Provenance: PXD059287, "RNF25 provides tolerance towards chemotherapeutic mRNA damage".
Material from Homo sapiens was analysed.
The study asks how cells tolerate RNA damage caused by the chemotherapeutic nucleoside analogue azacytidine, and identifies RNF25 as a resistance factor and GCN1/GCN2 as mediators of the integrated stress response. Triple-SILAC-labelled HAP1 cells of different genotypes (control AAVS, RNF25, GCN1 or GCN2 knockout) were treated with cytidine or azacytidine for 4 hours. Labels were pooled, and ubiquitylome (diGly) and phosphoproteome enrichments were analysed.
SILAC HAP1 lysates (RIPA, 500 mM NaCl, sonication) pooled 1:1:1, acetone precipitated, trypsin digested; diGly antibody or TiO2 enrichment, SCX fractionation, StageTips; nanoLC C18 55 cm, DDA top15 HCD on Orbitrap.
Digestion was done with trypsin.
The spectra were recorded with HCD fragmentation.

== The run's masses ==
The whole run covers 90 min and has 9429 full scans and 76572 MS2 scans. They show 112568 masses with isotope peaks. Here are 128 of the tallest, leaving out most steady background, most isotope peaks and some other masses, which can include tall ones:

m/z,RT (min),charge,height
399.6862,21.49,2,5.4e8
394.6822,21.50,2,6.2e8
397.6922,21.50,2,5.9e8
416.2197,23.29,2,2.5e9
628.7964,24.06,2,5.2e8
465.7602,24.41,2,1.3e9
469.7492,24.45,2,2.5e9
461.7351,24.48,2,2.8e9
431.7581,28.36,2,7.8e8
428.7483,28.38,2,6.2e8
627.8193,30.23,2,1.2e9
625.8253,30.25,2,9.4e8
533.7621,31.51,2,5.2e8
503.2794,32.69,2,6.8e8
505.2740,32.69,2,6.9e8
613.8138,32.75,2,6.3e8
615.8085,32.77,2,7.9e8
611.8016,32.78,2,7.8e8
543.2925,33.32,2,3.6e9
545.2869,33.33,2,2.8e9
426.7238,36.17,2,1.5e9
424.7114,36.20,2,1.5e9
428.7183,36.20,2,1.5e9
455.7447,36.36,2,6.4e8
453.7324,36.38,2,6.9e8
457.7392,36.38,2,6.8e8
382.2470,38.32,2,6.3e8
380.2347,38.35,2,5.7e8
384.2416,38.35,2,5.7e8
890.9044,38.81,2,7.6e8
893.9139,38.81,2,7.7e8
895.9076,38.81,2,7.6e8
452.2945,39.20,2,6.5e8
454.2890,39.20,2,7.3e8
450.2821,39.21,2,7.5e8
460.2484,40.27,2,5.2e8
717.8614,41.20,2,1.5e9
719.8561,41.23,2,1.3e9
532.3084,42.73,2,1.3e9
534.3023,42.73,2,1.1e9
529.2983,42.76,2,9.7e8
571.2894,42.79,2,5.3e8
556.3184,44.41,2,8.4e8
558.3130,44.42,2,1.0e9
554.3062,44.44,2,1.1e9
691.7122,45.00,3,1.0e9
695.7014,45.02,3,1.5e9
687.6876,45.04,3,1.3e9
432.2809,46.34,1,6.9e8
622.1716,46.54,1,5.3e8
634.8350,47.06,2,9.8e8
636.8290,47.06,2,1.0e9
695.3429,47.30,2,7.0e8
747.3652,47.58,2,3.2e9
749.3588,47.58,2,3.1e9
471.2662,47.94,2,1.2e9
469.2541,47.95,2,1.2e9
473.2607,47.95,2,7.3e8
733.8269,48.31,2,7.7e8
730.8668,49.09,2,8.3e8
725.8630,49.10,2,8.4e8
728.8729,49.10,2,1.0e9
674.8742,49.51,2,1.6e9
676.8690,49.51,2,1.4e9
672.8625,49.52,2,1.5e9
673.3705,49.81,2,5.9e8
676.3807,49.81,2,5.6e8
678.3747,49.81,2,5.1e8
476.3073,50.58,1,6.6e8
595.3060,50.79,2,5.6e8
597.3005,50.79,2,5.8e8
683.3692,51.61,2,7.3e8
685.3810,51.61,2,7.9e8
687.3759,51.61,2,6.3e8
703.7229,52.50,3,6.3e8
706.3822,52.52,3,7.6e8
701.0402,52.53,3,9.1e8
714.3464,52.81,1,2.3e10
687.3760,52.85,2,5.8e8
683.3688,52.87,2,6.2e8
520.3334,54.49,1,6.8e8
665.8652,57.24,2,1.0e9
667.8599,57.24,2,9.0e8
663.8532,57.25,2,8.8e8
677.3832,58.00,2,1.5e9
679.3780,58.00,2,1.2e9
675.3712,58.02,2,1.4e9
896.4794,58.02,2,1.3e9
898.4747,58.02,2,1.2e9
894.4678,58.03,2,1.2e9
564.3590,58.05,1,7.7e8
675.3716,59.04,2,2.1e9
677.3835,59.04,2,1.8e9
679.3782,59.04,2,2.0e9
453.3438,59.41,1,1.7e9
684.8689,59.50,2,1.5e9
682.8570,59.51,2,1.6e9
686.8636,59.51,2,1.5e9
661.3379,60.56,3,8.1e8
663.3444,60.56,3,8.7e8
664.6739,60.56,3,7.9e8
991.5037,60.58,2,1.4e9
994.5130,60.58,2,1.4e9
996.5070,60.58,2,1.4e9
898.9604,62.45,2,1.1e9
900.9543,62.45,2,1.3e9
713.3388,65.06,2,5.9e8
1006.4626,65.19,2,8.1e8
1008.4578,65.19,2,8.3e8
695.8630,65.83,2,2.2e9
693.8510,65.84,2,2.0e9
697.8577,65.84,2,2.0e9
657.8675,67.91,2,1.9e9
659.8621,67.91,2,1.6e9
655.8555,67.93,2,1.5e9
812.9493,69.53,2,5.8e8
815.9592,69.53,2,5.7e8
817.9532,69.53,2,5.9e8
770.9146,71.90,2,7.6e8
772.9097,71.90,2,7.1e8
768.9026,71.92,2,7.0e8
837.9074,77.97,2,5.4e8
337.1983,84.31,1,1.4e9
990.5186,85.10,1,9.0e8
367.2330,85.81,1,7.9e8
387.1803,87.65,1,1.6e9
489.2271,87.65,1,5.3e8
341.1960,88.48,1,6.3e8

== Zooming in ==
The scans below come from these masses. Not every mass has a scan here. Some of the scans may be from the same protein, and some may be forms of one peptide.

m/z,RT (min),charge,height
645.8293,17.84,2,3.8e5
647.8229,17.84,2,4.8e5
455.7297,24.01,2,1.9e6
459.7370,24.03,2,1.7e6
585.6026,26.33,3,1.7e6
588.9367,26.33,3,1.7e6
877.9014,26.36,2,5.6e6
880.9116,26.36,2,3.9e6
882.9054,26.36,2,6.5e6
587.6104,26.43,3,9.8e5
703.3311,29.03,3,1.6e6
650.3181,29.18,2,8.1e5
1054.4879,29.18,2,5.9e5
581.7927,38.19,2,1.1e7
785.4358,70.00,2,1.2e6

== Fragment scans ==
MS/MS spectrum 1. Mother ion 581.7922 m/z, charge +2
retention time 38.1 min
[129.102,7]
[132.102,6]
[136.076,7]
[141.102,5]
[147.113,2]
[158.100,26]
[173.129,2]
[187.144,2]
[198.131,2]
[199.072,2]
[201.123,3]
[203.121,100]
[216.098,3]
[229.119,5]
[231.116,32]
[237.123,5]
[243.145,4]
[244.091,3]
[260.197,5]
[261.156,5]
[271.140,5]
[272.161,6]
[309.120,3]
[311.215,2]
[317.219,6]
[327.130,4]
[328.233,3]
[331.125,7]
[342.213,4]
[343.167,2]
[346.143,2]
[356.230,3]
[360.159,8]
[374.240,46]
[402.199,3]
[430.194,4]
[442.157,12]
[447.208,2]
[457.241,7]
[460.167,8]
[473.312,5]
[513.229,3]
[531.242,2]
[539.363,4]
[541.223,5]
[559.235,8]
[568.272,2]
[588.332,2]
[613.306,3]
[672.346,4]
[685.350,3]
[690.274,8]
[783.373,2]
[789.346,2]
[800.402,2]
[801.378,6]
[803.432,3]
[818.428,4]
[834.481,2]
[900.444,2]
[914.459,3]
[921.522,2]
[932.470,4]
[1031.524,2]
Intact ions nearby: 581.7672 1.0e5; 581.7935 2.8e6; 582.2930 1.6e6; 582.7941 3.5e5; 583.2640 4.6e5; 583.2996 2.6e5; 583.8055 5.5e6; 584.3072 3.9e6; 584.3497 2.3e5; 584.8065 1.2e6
Peak annotations:
ion	m/z
y1	132.10
internal VE-CO	201.12
a2	203.12
internal SQ	216.10
internal VE	229.12
b2	231.12
internal QD	244.09
internal SQD	331.13
internal VK(gg)	342.21
y2-H2O	356.23
b3	360.16
y2	374.24
internal SQDV	430.19
internal DVK(gg)	457.24
internal ESQD	460.17
y3	473.31
y4	588.33
b6	690.27
b7	789.35
y6	803.43
y7-H2O	914.46
y7	932.47
Candidates:
- MVESQDVK(gg)I (confidence 0.99)
From: Bone morphogenetic protein receptor type-1A (BMPR1A, P36894)

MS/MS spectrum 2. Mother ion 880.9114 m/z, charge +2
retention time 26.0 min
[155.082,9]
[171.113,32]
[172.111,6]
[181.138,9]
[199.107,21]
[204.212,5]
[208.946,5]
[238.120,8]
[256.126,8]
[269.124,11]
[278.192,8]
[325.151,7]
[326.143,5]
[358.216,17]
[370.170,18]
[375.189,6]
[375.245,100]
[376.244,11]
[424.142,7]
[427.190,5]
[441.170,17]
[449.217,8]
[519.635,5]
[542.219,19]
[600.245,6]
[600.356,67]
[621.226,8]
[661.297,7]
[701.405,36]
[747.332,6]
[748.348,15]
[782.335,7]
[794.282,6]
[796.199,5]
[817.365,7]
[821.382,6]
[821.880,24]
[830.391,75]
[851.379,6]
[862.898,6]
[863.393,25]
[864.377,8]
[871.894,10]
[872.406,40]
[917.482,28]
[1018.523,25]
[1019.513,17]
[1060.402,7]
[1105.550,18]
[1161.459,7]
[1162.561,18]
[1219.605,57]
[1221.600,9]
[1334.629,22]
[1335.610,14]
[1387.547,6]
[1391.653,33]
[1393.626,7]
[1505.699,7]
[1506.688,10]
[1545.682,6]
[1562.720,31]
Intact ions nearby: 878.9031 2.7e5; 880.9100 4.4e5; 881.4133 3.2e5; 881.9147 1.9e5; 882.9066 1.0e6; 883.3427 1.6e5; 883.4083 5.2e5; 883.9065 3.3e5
Peak annotations:
ion	m/z
internal PG	155.08
a2	171.11
y1	181.14
b2	199.11
b3-H2O	238.12
b3	256.13
internal PGN	269.12
y2	278.19
internal PGNG	326.14
y3-NH3	358.22
b4	370.17
y3	375.25
b5	427.19
internal PGNGD	441.17
b6	542.22
y5	600.36
y6	701.41
y17-H2O++	821.38
y17-NH3++	821.88
y17++	830.39
precursor-H2O++	871.89
precursor-NH3++	872.41
y8	917.48
y9	1018.52
b12	1060.40
y10	1105.55
b13	1161.46
y11	1162.56
y12	1219.61
y13	1334.63
y14	1391.65
y15	1505.70
y16-NH3	1545.68
y16	1562.72
Candidates:
- TPGNGDGGSTSETPQPPR(+6) (confidence 0.99)
From: Mortality factor 4-like protein 1 (MORF4L1, Q9UBU8)

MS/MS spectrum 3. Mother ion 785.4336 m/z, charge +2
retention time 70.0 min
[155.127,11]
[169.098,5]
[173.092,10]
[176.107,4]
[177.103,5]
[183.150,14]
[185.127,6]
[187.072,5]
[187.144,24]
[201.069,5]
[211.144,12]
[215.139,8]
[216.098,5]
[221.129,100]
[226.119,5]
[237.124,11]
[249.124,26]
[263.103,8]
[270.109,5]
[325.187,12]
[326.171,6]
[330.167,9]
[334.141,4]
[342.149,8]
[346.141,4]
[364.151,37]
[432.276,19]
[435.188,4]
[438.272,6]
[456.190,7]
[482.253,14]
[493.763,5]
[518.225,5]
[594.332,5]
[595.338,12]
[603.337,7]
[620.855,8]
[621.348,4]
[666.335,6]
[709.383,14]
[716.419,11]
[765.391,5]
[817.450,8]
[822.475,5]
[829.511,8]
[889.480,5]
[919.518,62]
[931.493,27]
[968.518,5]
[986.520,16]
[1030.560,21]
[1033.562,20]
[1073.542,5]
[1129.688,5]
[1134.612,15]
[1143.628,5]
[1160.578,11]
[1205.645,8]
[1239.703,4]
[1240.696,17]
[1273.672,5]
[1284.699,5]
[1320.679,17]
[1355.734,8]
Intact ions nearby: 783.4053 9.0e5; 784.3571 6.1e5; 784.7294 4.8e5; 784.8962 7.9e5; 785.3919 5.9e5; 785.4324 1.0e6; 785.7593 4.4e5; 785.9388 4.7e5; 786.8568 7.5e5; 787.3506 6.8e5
Peak annotations:
ion	m/z
y1	185.13
a2	187.14
b2	215.14
b3	330.17
y11++	620.86
y7	817.45
y8	931.49
y9	1030.56
y11	1240.70
y12	1355.73
Candidates:
- TLDPLVNTSSLIMR(+10) (confidence 0.99)
From: Cytosolic carboxypeptidase 1 (AGTPBP1, Q9UPW5)

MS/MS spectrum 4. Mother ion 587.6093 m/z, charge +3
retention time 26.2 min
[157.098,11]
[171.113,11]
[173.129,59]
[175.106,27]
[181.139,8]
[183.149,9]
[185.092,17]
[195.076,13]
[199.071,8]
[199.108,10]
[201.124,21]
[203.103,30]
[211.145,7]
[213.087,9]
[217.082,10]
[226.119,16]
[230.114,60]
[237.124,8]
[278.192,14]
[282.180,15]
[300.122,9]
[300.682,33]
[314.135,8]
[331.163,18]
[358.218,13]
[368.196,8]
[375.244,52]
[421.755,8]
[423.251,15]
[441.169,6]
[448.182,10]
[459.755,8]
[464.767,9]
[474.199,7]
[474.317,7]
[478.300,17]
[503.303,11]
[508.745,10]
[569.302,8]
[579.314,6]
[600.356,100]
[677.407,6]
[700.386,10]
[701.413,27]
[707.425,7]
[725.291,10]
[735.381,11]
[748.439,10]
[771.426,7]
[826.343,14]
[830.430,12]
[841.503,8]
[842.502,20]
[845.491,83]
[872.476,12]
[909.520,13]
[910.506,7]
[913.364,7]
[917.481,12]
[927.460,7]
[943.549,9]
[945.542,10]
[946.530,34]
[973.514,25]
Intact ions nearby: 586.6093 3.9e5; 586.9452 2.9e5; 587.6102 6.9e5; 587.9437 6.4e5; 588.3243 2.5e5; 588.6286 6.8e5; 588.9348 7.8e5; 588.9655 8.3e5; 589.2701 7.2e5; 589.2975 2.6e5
Same neutral mass as scan 2, at another charge and at about the same time. Shared peaks include that scan's b2, y1, y2, y3, y5 and y8.
Peak annotations:
ion	m/z
a2	171.11
y1	181.14
b2	199.11
y2	278.19
y5++	300.68
y3-NH3	358.22
y3	375.24
y4	503.30
y5	600.36
b9-H2O	725.29
b11-H2O	913.36
y8	917.48
Candidates:
- TPGNGDGGSTSETPQPPR(+6) (confidence 0.99)
From: Mortality factor 4-like protein 1 (MORF4L1, Q9UBU8)

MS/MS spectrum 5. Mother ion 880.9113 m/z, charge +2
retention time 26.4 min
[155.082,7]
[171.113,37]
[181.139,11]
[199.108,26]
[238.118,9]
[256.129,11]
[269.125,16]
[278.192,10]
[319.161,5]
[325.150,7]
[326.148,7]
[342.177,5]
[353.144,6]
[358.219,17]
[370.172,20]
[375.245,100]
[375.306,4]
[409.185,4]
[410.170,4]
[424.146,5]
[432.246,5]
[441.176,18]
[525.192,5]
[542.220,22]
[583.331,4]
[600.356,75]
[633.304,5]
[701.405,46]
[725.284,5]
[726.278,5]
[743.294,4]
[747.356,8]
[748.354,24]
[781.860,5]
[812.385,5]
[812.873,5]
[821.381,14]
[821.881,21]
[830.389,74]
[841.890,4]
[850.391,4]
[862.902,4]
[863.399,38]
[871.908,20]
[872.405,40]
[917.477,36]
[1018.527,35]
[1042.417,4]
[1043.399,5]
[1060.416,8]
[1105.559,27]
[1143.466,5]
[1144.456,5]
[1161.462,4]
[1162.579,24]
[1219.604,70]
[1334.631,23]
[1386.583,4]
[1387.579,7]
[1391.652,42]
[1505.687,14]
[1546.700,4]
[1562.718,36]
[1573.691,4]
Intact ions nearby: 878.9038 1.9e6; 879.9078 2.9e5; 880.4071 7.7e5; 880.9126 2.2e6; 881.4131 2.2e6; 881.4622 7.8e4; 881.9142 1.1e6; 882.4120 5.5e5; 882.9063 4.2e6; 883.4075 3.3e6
Same precursor as scan 2 and at about the same time. The peaks in common include scan 2's y10, y11, y12, y13, y14, y15, y16 and y17++.
Peak annotations:
ion	m/z
internal PG	155.08
a2	171.11
y1	181.14
b2	199.11
b3-H2O	238.12
b3	256.13
internal PGN	269.13
y2	278.19
internal PGNG	326.15
a4	342.18
b4-NH3	353.14
y3-NH3	358.22
b4	370.17
y3	375.25
b5-H2O	409.19
b5-NH3	410.17
internal PGNGD	441.18
b6-NH3	525.19
b6	542.22
y5-NH3	583.33
y5	600.36
y6	701.41
b9-H2O	725.28
b9	743.29
y16++	781.86
y17-H2O++	821.38
y17-NH3++	821.88
y17++	830.39
precursor-H2O++	871.91
precursor-NH3++	872.41
y8	917.48
y9	1018.53
b12-H2O	1042.42
b12-NH3	1043.40
b12	1060.42
y10	1105.56
b13-H2O	1143.47
b13	1161.46
y11	1162.58
y12	1219.60
y13	1334.63
b15	1386.58
b15 iso1	1387.58
y14	1391.65
y15	1505.69
y16	1562.72
Candidates:
- TPGNGDGGSTSETPQPPR(+6) (confidence 0.99)
From: Mortality factor 4-like protein 1 (MORF4L1, Q9UBU8)

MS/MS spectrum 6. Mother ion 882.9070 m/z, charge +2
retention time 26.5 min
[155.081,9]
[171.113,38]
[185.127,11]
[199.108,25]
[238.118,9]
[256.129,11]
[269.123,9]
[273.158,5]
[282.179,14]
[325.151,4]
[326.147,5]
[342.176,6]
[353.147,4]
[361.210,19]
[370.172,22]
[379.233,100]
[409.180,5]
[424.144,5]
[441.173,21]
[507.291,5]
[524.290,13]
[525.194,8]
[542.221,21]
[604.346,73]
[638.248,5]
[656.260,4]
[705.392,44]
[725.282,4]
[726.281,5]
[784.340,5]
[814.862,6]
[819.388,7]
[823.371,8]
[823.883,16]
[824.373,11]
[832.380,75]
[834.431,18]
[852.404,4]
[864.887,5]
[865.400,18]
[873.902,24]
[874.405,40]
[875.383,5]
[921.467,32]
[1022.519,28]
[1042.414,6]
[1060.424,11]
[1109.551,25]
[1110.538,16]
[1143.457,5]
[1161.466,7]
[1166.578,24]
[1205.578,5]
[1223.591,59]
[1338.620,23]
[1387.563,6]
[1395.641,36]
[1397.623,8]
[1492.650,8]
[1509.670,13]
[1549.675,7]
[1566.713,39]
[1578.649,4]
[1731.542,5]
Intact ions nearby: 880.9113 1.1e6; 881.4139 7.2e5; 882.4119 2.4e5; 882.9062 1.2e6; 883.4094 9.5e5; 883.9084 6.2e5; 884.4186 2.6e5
Against scan 2, the neutral mass is about 3.99 Da heavier. The peaks in common include scan 2's b2, b3, b4, b6, b12 and b13. Shifted by that mass: scan 2's y1 to 185.13, y2 to 282.18, y3 to 379.23, y5 to 604.35, y6 to 705.39.
Peak annotations:
ion	m/z
internal PG	155.08
a2	171.11
y1	185.13
b2	199.11
b3-H2O	238.12
b3	256.13
internal PGN	269.12
y2	282.18
internal PGNG	326.15
a4	342.18
b4-NH3	353.15
b4	370.17
y3	379.23
b5-H2O	409.18
internal PGNGD	441.17
y4	507.29
b6-NH3	525.19
b6	542.22
y5	604.35
b8-H2O	638.25
b8	656.26
y6	705.39
b9-H2O	725.28
y17-H2O++	823.37
y17++	832.38
y7	834.43
precursor-H2O++	873.90
precursor-H2O++ iso1	874.41
y8	921.47
y9	1022.52
b12-H2O	1042.41
b12	1060.42
y10	1109.55
b13-H2O	1143.46
b13	1161.47
y11	1166.58
y12-H2O	1205.58
y12	1223.59
y13	1338.62
y14	1395.64
y15-NH3	1492.65
y15	1509.67
y16-NH3	1549.68
y16	1566.71
Candidates:
- TPGNGDGGSTSETPQPPR(+10) (confidence 0.99)
From: Mortality factor 4-like protein 1 (MORF4L1, Q9UBU8)

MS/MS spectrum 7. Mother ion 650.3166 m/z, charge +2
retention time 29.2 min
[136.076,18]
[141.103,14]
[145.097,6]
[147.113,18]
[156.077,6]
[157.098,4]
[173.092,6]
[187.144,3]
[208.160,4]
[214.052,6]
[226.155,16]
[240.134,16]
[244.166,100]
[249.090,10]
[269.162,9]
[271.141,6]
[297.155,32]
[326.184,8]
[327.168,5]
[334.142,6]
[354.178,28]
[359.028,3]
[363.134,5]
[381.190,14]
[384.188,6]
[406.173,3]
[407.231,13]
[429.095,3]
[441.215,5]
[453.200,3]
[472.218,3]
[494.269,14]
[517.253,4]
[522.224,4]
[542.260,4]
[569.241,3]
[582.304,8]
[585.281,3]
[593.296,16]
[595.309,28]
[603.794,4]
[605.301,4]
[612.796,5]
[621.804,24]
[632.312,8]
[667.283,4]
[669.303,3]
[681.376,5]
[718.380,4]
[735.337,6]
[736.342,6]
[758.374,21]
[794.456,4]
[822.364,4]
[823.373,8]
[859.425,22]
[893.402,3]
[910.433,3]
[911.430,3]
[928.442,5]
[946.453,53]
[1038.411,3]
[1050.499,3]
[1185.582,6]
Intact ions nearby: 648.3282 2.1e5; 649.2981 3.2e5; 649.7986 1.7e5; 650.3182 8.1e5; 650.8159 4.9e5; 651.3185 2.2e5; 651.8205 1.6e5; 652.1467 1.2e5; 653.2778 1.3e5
Peak annotations:
ion	m/z
Imm-Y	136.08
y1	147.11
y2-H2O	226.16
y2	244.17
a2	326.18
b2	354.18
y3	407.23
b3	441.22
internal STYT	453.20
y4	494.27
b4	542.26
y5	595.31
y6	758.37
y7	859.43
b7	893.40
y8-H2O	928.44
y8	946.45
Candidates:
- (pyro)-QK(gg)STYTSYPK (confidence 0.99)
From: Hepatocyte growth factor-regulated tyrosine kinase substrate (HGS, O14964)

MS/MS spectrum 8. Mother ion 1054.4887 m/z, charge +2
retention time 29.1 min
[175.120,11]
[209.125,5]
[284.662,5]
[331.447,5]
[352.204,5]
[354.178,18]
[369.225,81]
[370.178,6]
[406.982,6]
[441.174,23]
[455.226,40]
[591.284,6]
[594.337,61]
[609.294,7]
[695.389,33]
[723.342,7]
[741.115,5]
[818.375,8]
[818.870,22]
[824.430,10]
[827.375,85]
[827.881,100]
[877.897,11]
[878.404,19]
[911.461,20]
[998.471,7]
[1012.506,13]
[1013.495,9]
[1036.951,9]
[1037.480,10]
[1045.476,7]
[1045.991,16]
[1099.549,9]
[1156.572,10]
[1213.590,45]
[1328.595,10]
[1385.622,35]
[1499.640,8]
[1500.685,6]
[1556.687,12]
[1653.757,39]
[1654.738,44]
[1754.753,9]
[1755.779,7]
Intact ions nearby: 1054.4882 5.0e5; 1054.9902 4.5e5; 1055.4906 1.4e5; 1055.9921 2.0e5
Peak annotations:
ion	m/z
y1	175.12
y3-NH3	352.20
b2	354.18
y3	369.23
internal PGNGD	441.17
b3	455.23
b5-H2O	591.28
y5	594.34
b5	609.29
y6	695.39
b6	723.34
y17-H2O++	818.38
y17-NH3++	818.87
y7	824.43
y17++	827.38
y17++ iso1	827.88
y18++	877.90
y18++ iso1	878.40
y8	911.46
y9	1012.51
precursor-H2O++	1045.48
precursor-NH3++	1045.99
y10	1099.55
y11	1156.57
y12	1213.59
y13	1328.60
y14	1385.62
y16	1556.69
y17	1653.76
Candidates:
- (pyro)-QK(gg)TPGNGDGGSTSETPQPPR (confidence 0.99)
From: Mortality factor 4-like protein 1 (MORF4L1, Q9UBU8)

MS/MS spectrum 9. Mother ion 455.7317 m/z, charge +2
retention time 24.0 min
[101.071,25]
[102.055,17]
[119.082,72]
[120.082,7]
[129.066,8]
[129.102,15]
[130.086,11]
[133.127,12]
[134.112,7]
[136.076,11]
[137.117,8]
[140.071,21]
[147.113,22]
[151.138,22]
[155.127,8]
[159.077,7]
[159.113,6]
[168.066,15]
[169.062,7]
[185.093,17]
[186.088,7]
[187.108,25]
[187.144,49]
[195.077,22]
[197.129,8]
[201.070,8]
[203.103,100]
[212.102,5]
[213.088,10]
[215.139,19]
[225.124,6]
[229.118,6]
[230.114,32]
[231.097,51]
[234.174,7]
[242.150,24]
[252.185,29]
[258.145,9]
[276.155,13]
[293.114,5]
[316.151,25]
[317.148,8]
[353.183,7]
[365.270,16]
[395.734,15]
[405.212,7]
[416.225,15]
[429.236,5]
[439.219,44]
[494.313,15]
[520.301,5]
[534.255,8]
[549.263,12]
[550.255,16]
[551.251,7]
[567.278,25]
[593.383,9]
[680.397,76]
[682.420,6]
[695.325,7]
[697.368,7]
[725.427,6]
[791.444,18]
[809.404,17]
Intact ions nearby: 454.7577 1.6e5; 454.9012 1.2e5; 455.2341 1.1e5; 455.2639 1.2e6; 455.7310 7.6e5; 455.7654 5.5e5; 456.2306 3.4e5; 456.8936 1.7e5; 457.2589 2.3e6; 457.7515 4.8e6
Peak annotations:
ion	m/z
Imm-Q	101.07
Imm-E	102.06
y1-H2O	129.10
y1-NH3	130.09
Imm-Y	136.08
y1	147.11
a2	203.10
b2-H2O	213.09
b2	231.10
y2-H2O	258.15
y2	276.16
internal IQY	405.21
y3	439.22
internal EIQY	534.26
y4-H2O	549.26
y4-NH3	550.26
y4	567.28
y6	809.40
Candidates:
- TEIQYEK (confidence 0.99)
From: WD repeat and FYVE domain-containing protein 3 (WDFY3, Q8IZQ1)

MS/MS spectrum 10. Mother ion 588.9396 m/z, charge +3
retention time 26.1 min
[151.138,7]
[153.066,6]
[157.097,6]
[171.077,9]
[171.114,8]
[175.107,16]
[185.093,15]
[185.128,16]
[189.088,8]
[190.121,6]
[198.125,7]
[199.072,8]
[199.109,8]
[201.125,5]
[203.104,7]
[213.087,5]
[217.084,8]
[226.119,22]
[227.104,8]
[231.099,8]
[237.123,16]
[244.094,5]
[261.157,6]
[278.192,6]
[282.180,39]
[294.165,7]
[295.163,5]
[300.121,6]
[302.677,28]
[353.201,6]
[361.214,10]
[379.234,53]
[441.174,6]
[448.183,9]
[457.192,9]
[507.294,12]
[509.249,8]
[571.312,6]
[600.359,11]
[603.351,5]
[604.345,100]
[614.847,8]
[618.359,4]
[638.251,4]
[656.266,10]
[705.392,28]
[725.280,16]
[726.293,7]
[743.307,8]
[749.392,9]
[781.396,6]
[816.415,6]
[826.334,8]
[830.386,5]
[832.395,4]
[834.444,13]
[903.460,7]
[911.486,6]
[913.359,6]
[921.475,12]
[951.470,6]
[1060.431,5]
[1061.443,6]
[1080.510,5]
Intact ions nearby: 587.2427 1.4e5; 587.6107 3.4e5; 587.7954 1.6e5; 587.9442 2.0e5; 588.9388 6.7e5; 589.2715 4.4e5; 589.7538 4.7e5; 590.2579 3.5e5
The same neutral mass as scan 6, in a different charge state and at about the same time. Recurring here: that scan's y2, y3, y4, y5, y6, y7, y8 and y17++.
Peak annotations:
ion	m/z
internal ST-H2O	171.08
a2	171.11
y1	185.13
internal ST	189.09
y3++	190.12
internal PQ-CO	198.13
internal SE-H2O	199.07
b2	199.11
internal ET-CO	203.10
internal ET-H2O	213.09
internal SE	217.08
internal PQ	226.12
internal ET	231.10
y2	282.18
y5-NH3++	294.17
y5++	302.68
y6++	353.20
y3	379.23
internal PGNGD	441.17
y4	507.29
y5	604.35
b8-H2O	638.25
b8	656.27
y6	705.39
b9-H2O	725.28
b9	743.31
y7-H2O	816.42
b10-H2O	826.33
y17++	832.40
y7	834.44
y8-H2O	903.46
b11-H2O	913.36
y8	921.48
b12	1060.43
b12 iso1	1061.44
Candidates:
- TPGNGDGGSTSETPQPPR(+10) (confidence 0.99)
From: Mortality factor 4-like protein 1 (MORF4L1, Q9UBU8)

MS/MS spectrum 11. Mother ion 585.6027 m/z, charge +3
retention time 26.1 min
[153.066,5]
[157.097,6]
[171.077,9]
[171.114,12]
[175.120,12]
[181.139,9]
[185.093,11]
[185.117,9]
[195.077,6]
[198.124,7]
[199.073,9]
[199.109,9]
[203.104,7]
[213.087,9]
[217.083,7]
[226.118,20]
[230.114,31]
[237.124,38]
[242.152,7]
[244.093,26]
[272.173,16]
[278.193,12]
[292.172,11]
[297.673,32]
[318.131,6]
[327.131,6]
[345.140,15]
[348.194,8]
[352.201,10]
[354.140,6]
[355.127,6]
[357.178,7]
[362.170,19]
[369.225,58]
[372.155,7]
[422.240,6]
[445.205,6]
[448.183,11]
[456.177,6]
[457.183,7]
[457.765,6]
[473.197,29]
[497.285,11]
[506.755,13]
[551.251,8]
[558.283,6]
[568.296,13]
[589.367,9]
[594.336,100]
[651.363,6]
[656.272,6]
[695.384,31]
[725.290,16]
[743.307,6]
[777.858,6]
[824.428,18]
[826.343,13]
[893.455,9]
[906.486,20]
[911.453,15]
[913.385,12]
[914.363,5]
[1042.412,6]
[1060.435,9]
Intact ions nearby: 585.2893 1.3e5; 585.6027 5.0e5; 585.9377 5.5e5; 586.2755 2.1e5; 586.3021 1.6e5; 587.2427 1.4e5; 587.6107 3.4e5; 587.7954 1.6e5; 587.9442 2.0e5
Against scan 4, this peptide measures about 6.02 Da lighter. Shared peaks include that scan's b2. Moved by the same mass: that scan's y1 to 175.12, y2 to 272.17, y3 to 369.23, y4 to 497.29, y5 to 594.34.
Peak annotations:
ion	m/z
a2	171.11
y1	175.12
y3++	185.12
internal PQ-CO	198.12
internal SE-H2O	199.07
b2	199.11
internal SE	217.08
internal PQ	226.12
y2	272.17
y5++	297.67
internal TSE	318.13
y6++	348.19
y3-NH3	352.20
y3	369.23
y4	497.29
y9++	506.76
y5	594.34
b8	656.27
y6	695.38
b9-H2O	725.29
b9	743.31
y7	824.43
b10-H2O	826.34
y8-H2O	893.46
y8	911.45
b11-NH3	914.36
b12-H2O	1042.41
b12	1060.44
Candidates:
- TPGNGDGGSTSETPQPPR (confidence 0.99)
From: Mortality factor 4-like protein 1 (MORF4L1, Q9UBU8)

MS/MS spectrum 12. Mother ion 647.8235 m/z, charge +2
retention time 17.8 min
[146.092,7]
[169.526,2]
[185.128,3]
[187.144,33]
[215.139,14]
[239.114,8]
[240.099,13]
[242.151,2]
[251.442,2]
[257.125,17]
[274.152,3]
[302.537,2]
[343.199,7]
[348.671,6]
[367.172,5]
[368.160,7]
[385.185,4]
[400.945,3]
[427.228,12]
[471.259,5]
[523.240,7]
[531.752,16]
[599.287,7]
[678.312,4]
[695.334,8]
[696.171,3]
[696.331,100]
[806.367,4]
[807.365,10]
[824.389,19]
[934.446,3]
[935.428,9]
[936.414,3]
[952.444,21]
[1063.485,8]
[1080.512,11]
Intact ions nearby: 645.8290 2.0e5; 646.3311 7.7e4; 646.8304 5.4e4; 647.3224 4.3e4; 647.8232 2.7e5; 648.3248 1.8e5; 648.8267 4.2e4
Peak annotations:
ion	m/z
y1	185.13
a2	187.14
b2	215.14
internal LQ	242.15
internal QQ	257.13
b3	343.20
y6++	348.67
internal QQQ	385.19
y3	427.23
b4	471.26
y9-H2O++	531.75
y5	599.29
y6-H2O	678.31
y6	696.33
y7-H2O	806.37
y7-NH3	807.37
y7	824.39
y8-H2O	934.45
y8-NH3	935.43
y8	952.44
y9-NH3	1063.49
y9	1080.51
Candidates:
- TLQQQPGDQNR(+10) (confidence 0.99)
From: Cytosolic carboxypeptidase 1 (AGTPBP1, Q9UPW5)

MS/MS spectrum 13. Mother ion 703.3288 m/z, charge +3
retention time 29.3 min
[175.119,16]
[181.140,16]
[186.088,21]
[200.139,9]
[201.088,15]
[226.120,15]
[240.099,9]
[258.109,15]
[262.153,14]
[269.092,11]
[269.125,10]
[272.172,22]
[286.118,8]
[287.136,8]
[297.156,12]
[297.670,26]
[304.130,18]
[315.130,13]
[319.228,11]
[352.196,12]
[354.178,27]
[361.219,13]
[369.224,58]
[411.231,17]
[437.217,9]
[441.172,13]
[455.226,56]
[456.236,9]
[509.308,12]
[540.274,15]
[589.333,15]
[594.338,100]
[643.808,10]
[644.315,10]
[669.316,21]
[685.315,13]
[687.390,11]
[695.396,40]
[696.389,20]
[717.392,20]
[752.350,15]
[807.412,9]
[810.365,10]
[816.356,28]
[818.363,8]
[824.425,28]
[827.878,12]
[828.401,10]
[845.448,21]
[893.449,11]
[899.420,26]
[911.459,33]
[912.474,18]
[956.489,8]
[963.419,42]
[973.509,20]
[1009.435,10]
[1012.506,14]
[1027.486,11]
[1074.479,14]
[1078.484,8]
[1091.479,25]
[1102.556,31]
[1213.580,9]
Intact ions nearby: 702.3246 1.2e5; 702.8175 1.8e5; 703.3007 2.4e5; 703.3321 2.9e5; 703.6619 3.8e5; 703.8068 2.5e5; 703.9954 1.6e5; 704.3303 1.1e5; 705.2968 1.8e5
The same neutral mass as scan 8, in a different charge state and at about the same time. The peaks in common include scan 8's b3, y1, y3, y5, y7, y8, y9 and y12.
Peak annotations:
ion	m/z
y1	175.12
internal PQ	226.12
internal PGN	269.13
y2	272.17
y5++	297.67
y3-NH3	352.20
b2	354.18
y3	369.22
b3-H2O	437.22
internal PGNGD	441.17
b3	455.23
y8++	456.24
y5	594.34
y7	824.43
y8-H2O	893.45
y8	911.46
b10	1009.44
y9	1012.51
y12	1213.58
Candidates:
- (pyro)-QK(gg)TPGNGDGGSTSETPQPPR (confidence 0.99)
From: Mortality factor 4-like protein 1 (MORF4L1, Q9UBU8)

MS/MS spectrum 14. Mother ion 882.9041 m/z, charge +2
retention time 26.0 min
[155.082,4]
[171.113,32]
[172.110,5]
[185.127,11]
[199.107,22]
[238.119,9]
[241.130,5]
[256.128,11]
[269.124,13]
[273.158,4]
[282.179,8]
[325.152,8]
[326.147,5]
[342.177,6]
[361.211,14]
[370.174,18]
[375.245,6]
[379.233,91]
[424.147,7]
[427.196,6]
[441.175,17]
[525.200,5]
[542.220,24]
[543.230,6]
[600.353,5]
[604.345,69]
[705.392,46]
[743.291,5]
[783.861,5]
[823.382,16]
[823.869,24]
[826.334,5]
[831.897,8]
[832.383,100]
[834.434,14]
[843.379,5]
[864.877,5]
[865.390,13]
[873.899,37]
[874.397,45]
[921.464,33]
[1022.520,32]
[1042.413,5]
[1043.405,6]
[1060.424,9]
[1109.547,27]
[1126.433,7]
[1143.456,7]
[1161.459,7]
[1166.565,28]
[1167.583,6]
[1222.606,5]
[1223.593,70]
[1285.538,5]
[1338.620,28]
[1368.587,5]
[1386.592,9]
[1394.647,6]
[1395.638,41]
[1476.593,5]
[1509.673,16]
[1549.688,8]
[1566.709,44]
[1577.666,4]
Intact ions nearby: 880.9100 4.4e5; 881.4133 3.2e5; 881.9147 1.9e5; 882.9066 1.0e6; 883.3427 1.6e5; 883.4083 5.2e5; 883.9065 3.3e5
The same neutral mass as scan 10, in a different charge state and at about the same time. Shared peaks include that scan's y1, y2, y3, y5, y6, y7, y8 and y17++.
Peak annotations:
ion	m/z
internal PG	155.08
a2	171.11
y1	185.13
b2	199.11
b3-H2O	238.12
b3	256.13
internal PGN	269.12
y2	282.18
internal PGNG	326.15
a4	342.18
b4	370.17
y3	379.23
b5	427.20
internal PGNGD	441.18
b6-NH3	525.20
b6	542.22
y5	604.35
y6	705.39
b9	743.29
y16++	783.86
y17-H2O++	823.38
y17-NH3++	823.87
b10-H2O	826.33
y17++	832.38
y7	834.43
precursor-H2O++	873.90
precursor-NH3++	874.40
y8	921.46
y9	1022.52
b12-H2O	1042.41
b12-NH3	1043.41
b12	1060.42
y10	1109.55
b13-H2O	1143.46
b13	1161.46
y11	1166.57
y12	1223.59
y13	1338.62
b15-H2O	1368.59
b15	1386.59
y14	1395.64
y15	1509.67
y16-NH3	1549.69
y16	1566.71
Candidates:
- TPGNGDGGSTSETPQPPR(+10) (confidence 0.99)
From: Mortality factor 4-like protein 1 (MORF4L1, Q9UBU8)

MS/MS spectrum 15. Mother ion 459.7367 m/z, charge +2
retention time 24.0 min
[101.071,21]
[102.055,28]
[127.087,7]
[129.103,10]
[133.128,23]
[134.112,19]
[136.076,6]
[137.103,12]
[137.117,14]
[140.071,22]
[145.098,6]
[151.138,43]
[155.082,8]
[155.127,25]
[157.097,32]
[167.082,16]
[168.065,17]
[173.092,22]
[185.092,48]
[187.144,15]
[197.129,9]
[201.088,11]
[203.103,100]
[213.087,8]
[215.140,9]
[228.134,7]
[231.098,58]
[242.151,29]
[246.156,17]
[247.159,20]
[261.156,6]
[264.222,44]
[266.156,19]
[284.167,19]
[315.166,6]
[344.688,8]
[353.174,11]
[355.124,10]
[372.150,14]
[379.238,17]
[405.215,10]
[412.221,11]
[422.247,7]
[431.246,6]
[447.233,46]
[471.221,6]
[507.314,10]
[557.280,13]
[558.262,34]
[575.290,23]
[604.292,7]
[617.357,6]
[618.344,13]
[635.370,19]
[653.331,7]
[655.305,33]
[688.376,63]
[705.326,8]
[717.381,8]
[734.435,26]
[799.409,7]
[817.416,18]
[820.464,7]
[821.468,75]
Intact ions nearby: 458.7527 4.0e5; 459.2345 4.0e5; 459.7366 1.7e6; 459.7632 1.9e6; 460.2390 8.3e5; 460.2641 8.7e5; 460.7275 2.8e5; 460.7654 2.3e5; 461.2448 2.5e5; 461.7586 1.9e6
Relative to scan 9, the neutral mass is about 8.01 Da heavier. The peaks in common include that scan's b2. Shifted by that mass: that scan's y1 to 155.13, y2 to 284.17, y3 to 447.23, y4 to 575.29, y6 to 817.42.
Peak annotations:
ion	m/z
Imm-Q	101.07
Imm-E	102.06
Imm-Y	136.08
y1-H2O	137.12
y1	155.13
a2	203.10
b2-H2O	213.09
b2	231.10
y2-H2O	266.16
y2	284.17
y5++	344.69
internal IQY	405.22
y3	447.23
y4-H2O	557.28
y4-NH3	558.26
y4	575.29
y5	688.38
y6-H2O	799.41
y6	817.42
Candidates:
- TEIQYEK(+8) (confidence 0.99)
From: WD repeat and FYVE domain-containing protein 3 (WDFY3, Q8IZQ1)

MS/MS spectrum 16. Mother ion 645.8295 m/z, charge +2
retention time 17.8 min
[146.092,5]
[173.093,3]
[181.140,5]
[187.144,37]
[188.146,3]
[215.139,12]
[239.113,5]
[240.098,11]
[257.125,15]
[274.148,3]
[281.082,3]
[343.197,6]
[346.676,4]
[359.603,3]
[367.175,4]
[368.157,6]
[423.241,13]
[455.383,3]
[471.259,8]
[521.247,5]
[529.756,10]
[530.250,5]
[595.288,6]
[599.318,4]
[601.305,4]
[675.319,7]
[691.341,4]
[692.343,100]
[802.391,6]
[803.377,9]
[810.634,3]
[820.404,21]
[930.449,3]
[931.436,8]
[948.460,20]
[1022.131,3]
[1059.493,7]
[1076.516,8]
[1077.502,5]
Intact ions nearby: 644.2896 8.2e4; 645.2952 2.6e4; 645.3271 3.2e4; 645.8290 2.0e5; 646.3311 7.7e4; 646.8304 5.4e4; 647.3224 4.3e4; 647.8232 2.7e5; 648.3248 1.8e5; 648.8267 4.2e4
Compared with scan 12, the neutral mass is about 3.99 Da lighter. The peaks in common include scan 12's b2, b3 and b4. Shifted by that mass, divided by the ion's charge: that scan's y1 to 181.14, y3 to 423.24, y5 to 595.29, y6 to 692.34, y6++ to 346.68.
Peak annotations:
ion	m/z
y1	181.14
a2	187.14
a2 iso1	188.15
b2	215.14
internal QQ	257.13
b3	343.20
y6++	346.68
y3	423.24
b4	471.26
y4-NH3	521.25
y9-H2O++	529.76
y9-NH3++	530.25
y5	595.29
b5	599.32
y6-NH3	675.32
y6	692.34
y7-H2O	802.39
y7-NH3	803.38
y7	820.40
y8-H2O	930.45
y8-NH3	931.44
y8	948.46
y9-NH3	1059.49
y9	1076.52
Candidates:
- TLQQQPGDQNR(+6) (confidence 0.99)
From: Cytosolic carboxypeptidase 1 (AGTPBP1, Q9UPW5)

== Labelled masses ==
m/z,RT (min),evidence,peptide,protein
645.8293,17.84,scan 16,TLQQQPGDQNR(+6),AGTPBP1
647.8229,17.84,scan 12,TLQQQPGDQNR(+10),AGTPBP1
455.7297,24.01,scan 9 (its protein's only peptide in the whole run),TEIQYEK,WDFY3 (rests on one peptide)
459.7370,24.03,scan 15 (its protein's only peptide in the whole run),TEIQYEK(+8),WDFY3 (rests on one peptide)
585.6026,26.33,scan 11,TPGNGDGGSTSETPQPPR,MORF4L1
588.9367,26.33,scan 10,TPGNGDGGSTSETPQPPR(+10),MORF4L1
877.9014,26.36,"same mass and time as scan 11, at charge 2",TPGNGDGGSTSETPQPPR,MORF4L1
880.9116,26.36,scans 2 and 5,TPGNGDGGSTSETPQPPR(+6),MORF4L1
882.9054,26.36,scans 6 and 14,TPGNGDGGSTSETPQPPR(+10),MORF4L1
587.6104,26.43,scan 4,TPGNGDGGSTSETPQPPR(+6),MORF4L1
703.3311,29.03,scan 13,(pyro)-QK(gg)TPGNGDGGSTSETPQPPR,MORF4L1
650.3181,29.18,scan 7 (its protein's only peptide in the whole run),(pyro)-QK(gg)STYTSYPK,HGS (rests on one peptide)
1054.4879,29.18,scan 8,(pyro)-QK(gg)TPGNGDGGSTSETPQPPR,MORF4L1
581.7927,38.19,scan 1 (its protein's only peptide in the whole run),MVESQDVK(gg)I,BMPR1A (rests on one peptide)
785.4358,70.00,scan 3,TLDPLVNTSSLIMR(+10),AGTPBP1

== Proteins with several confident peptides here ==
- Scans 2, 4, 5, 6, 8, 10, 11, 13 and 14: 2 peptides of Mortality factor 4-like protein 1 (MORF4L1, Q9UBU8). These scans cover residues 154-173 of its 362 residues.
- Scans 3, 12 and 16: 2 peptides of Cytosolic carboxypeptidase 1 (AGTPBP1, Q9UPW5). These scans cover residues 310-323 and 508-518 of its 1226 residues.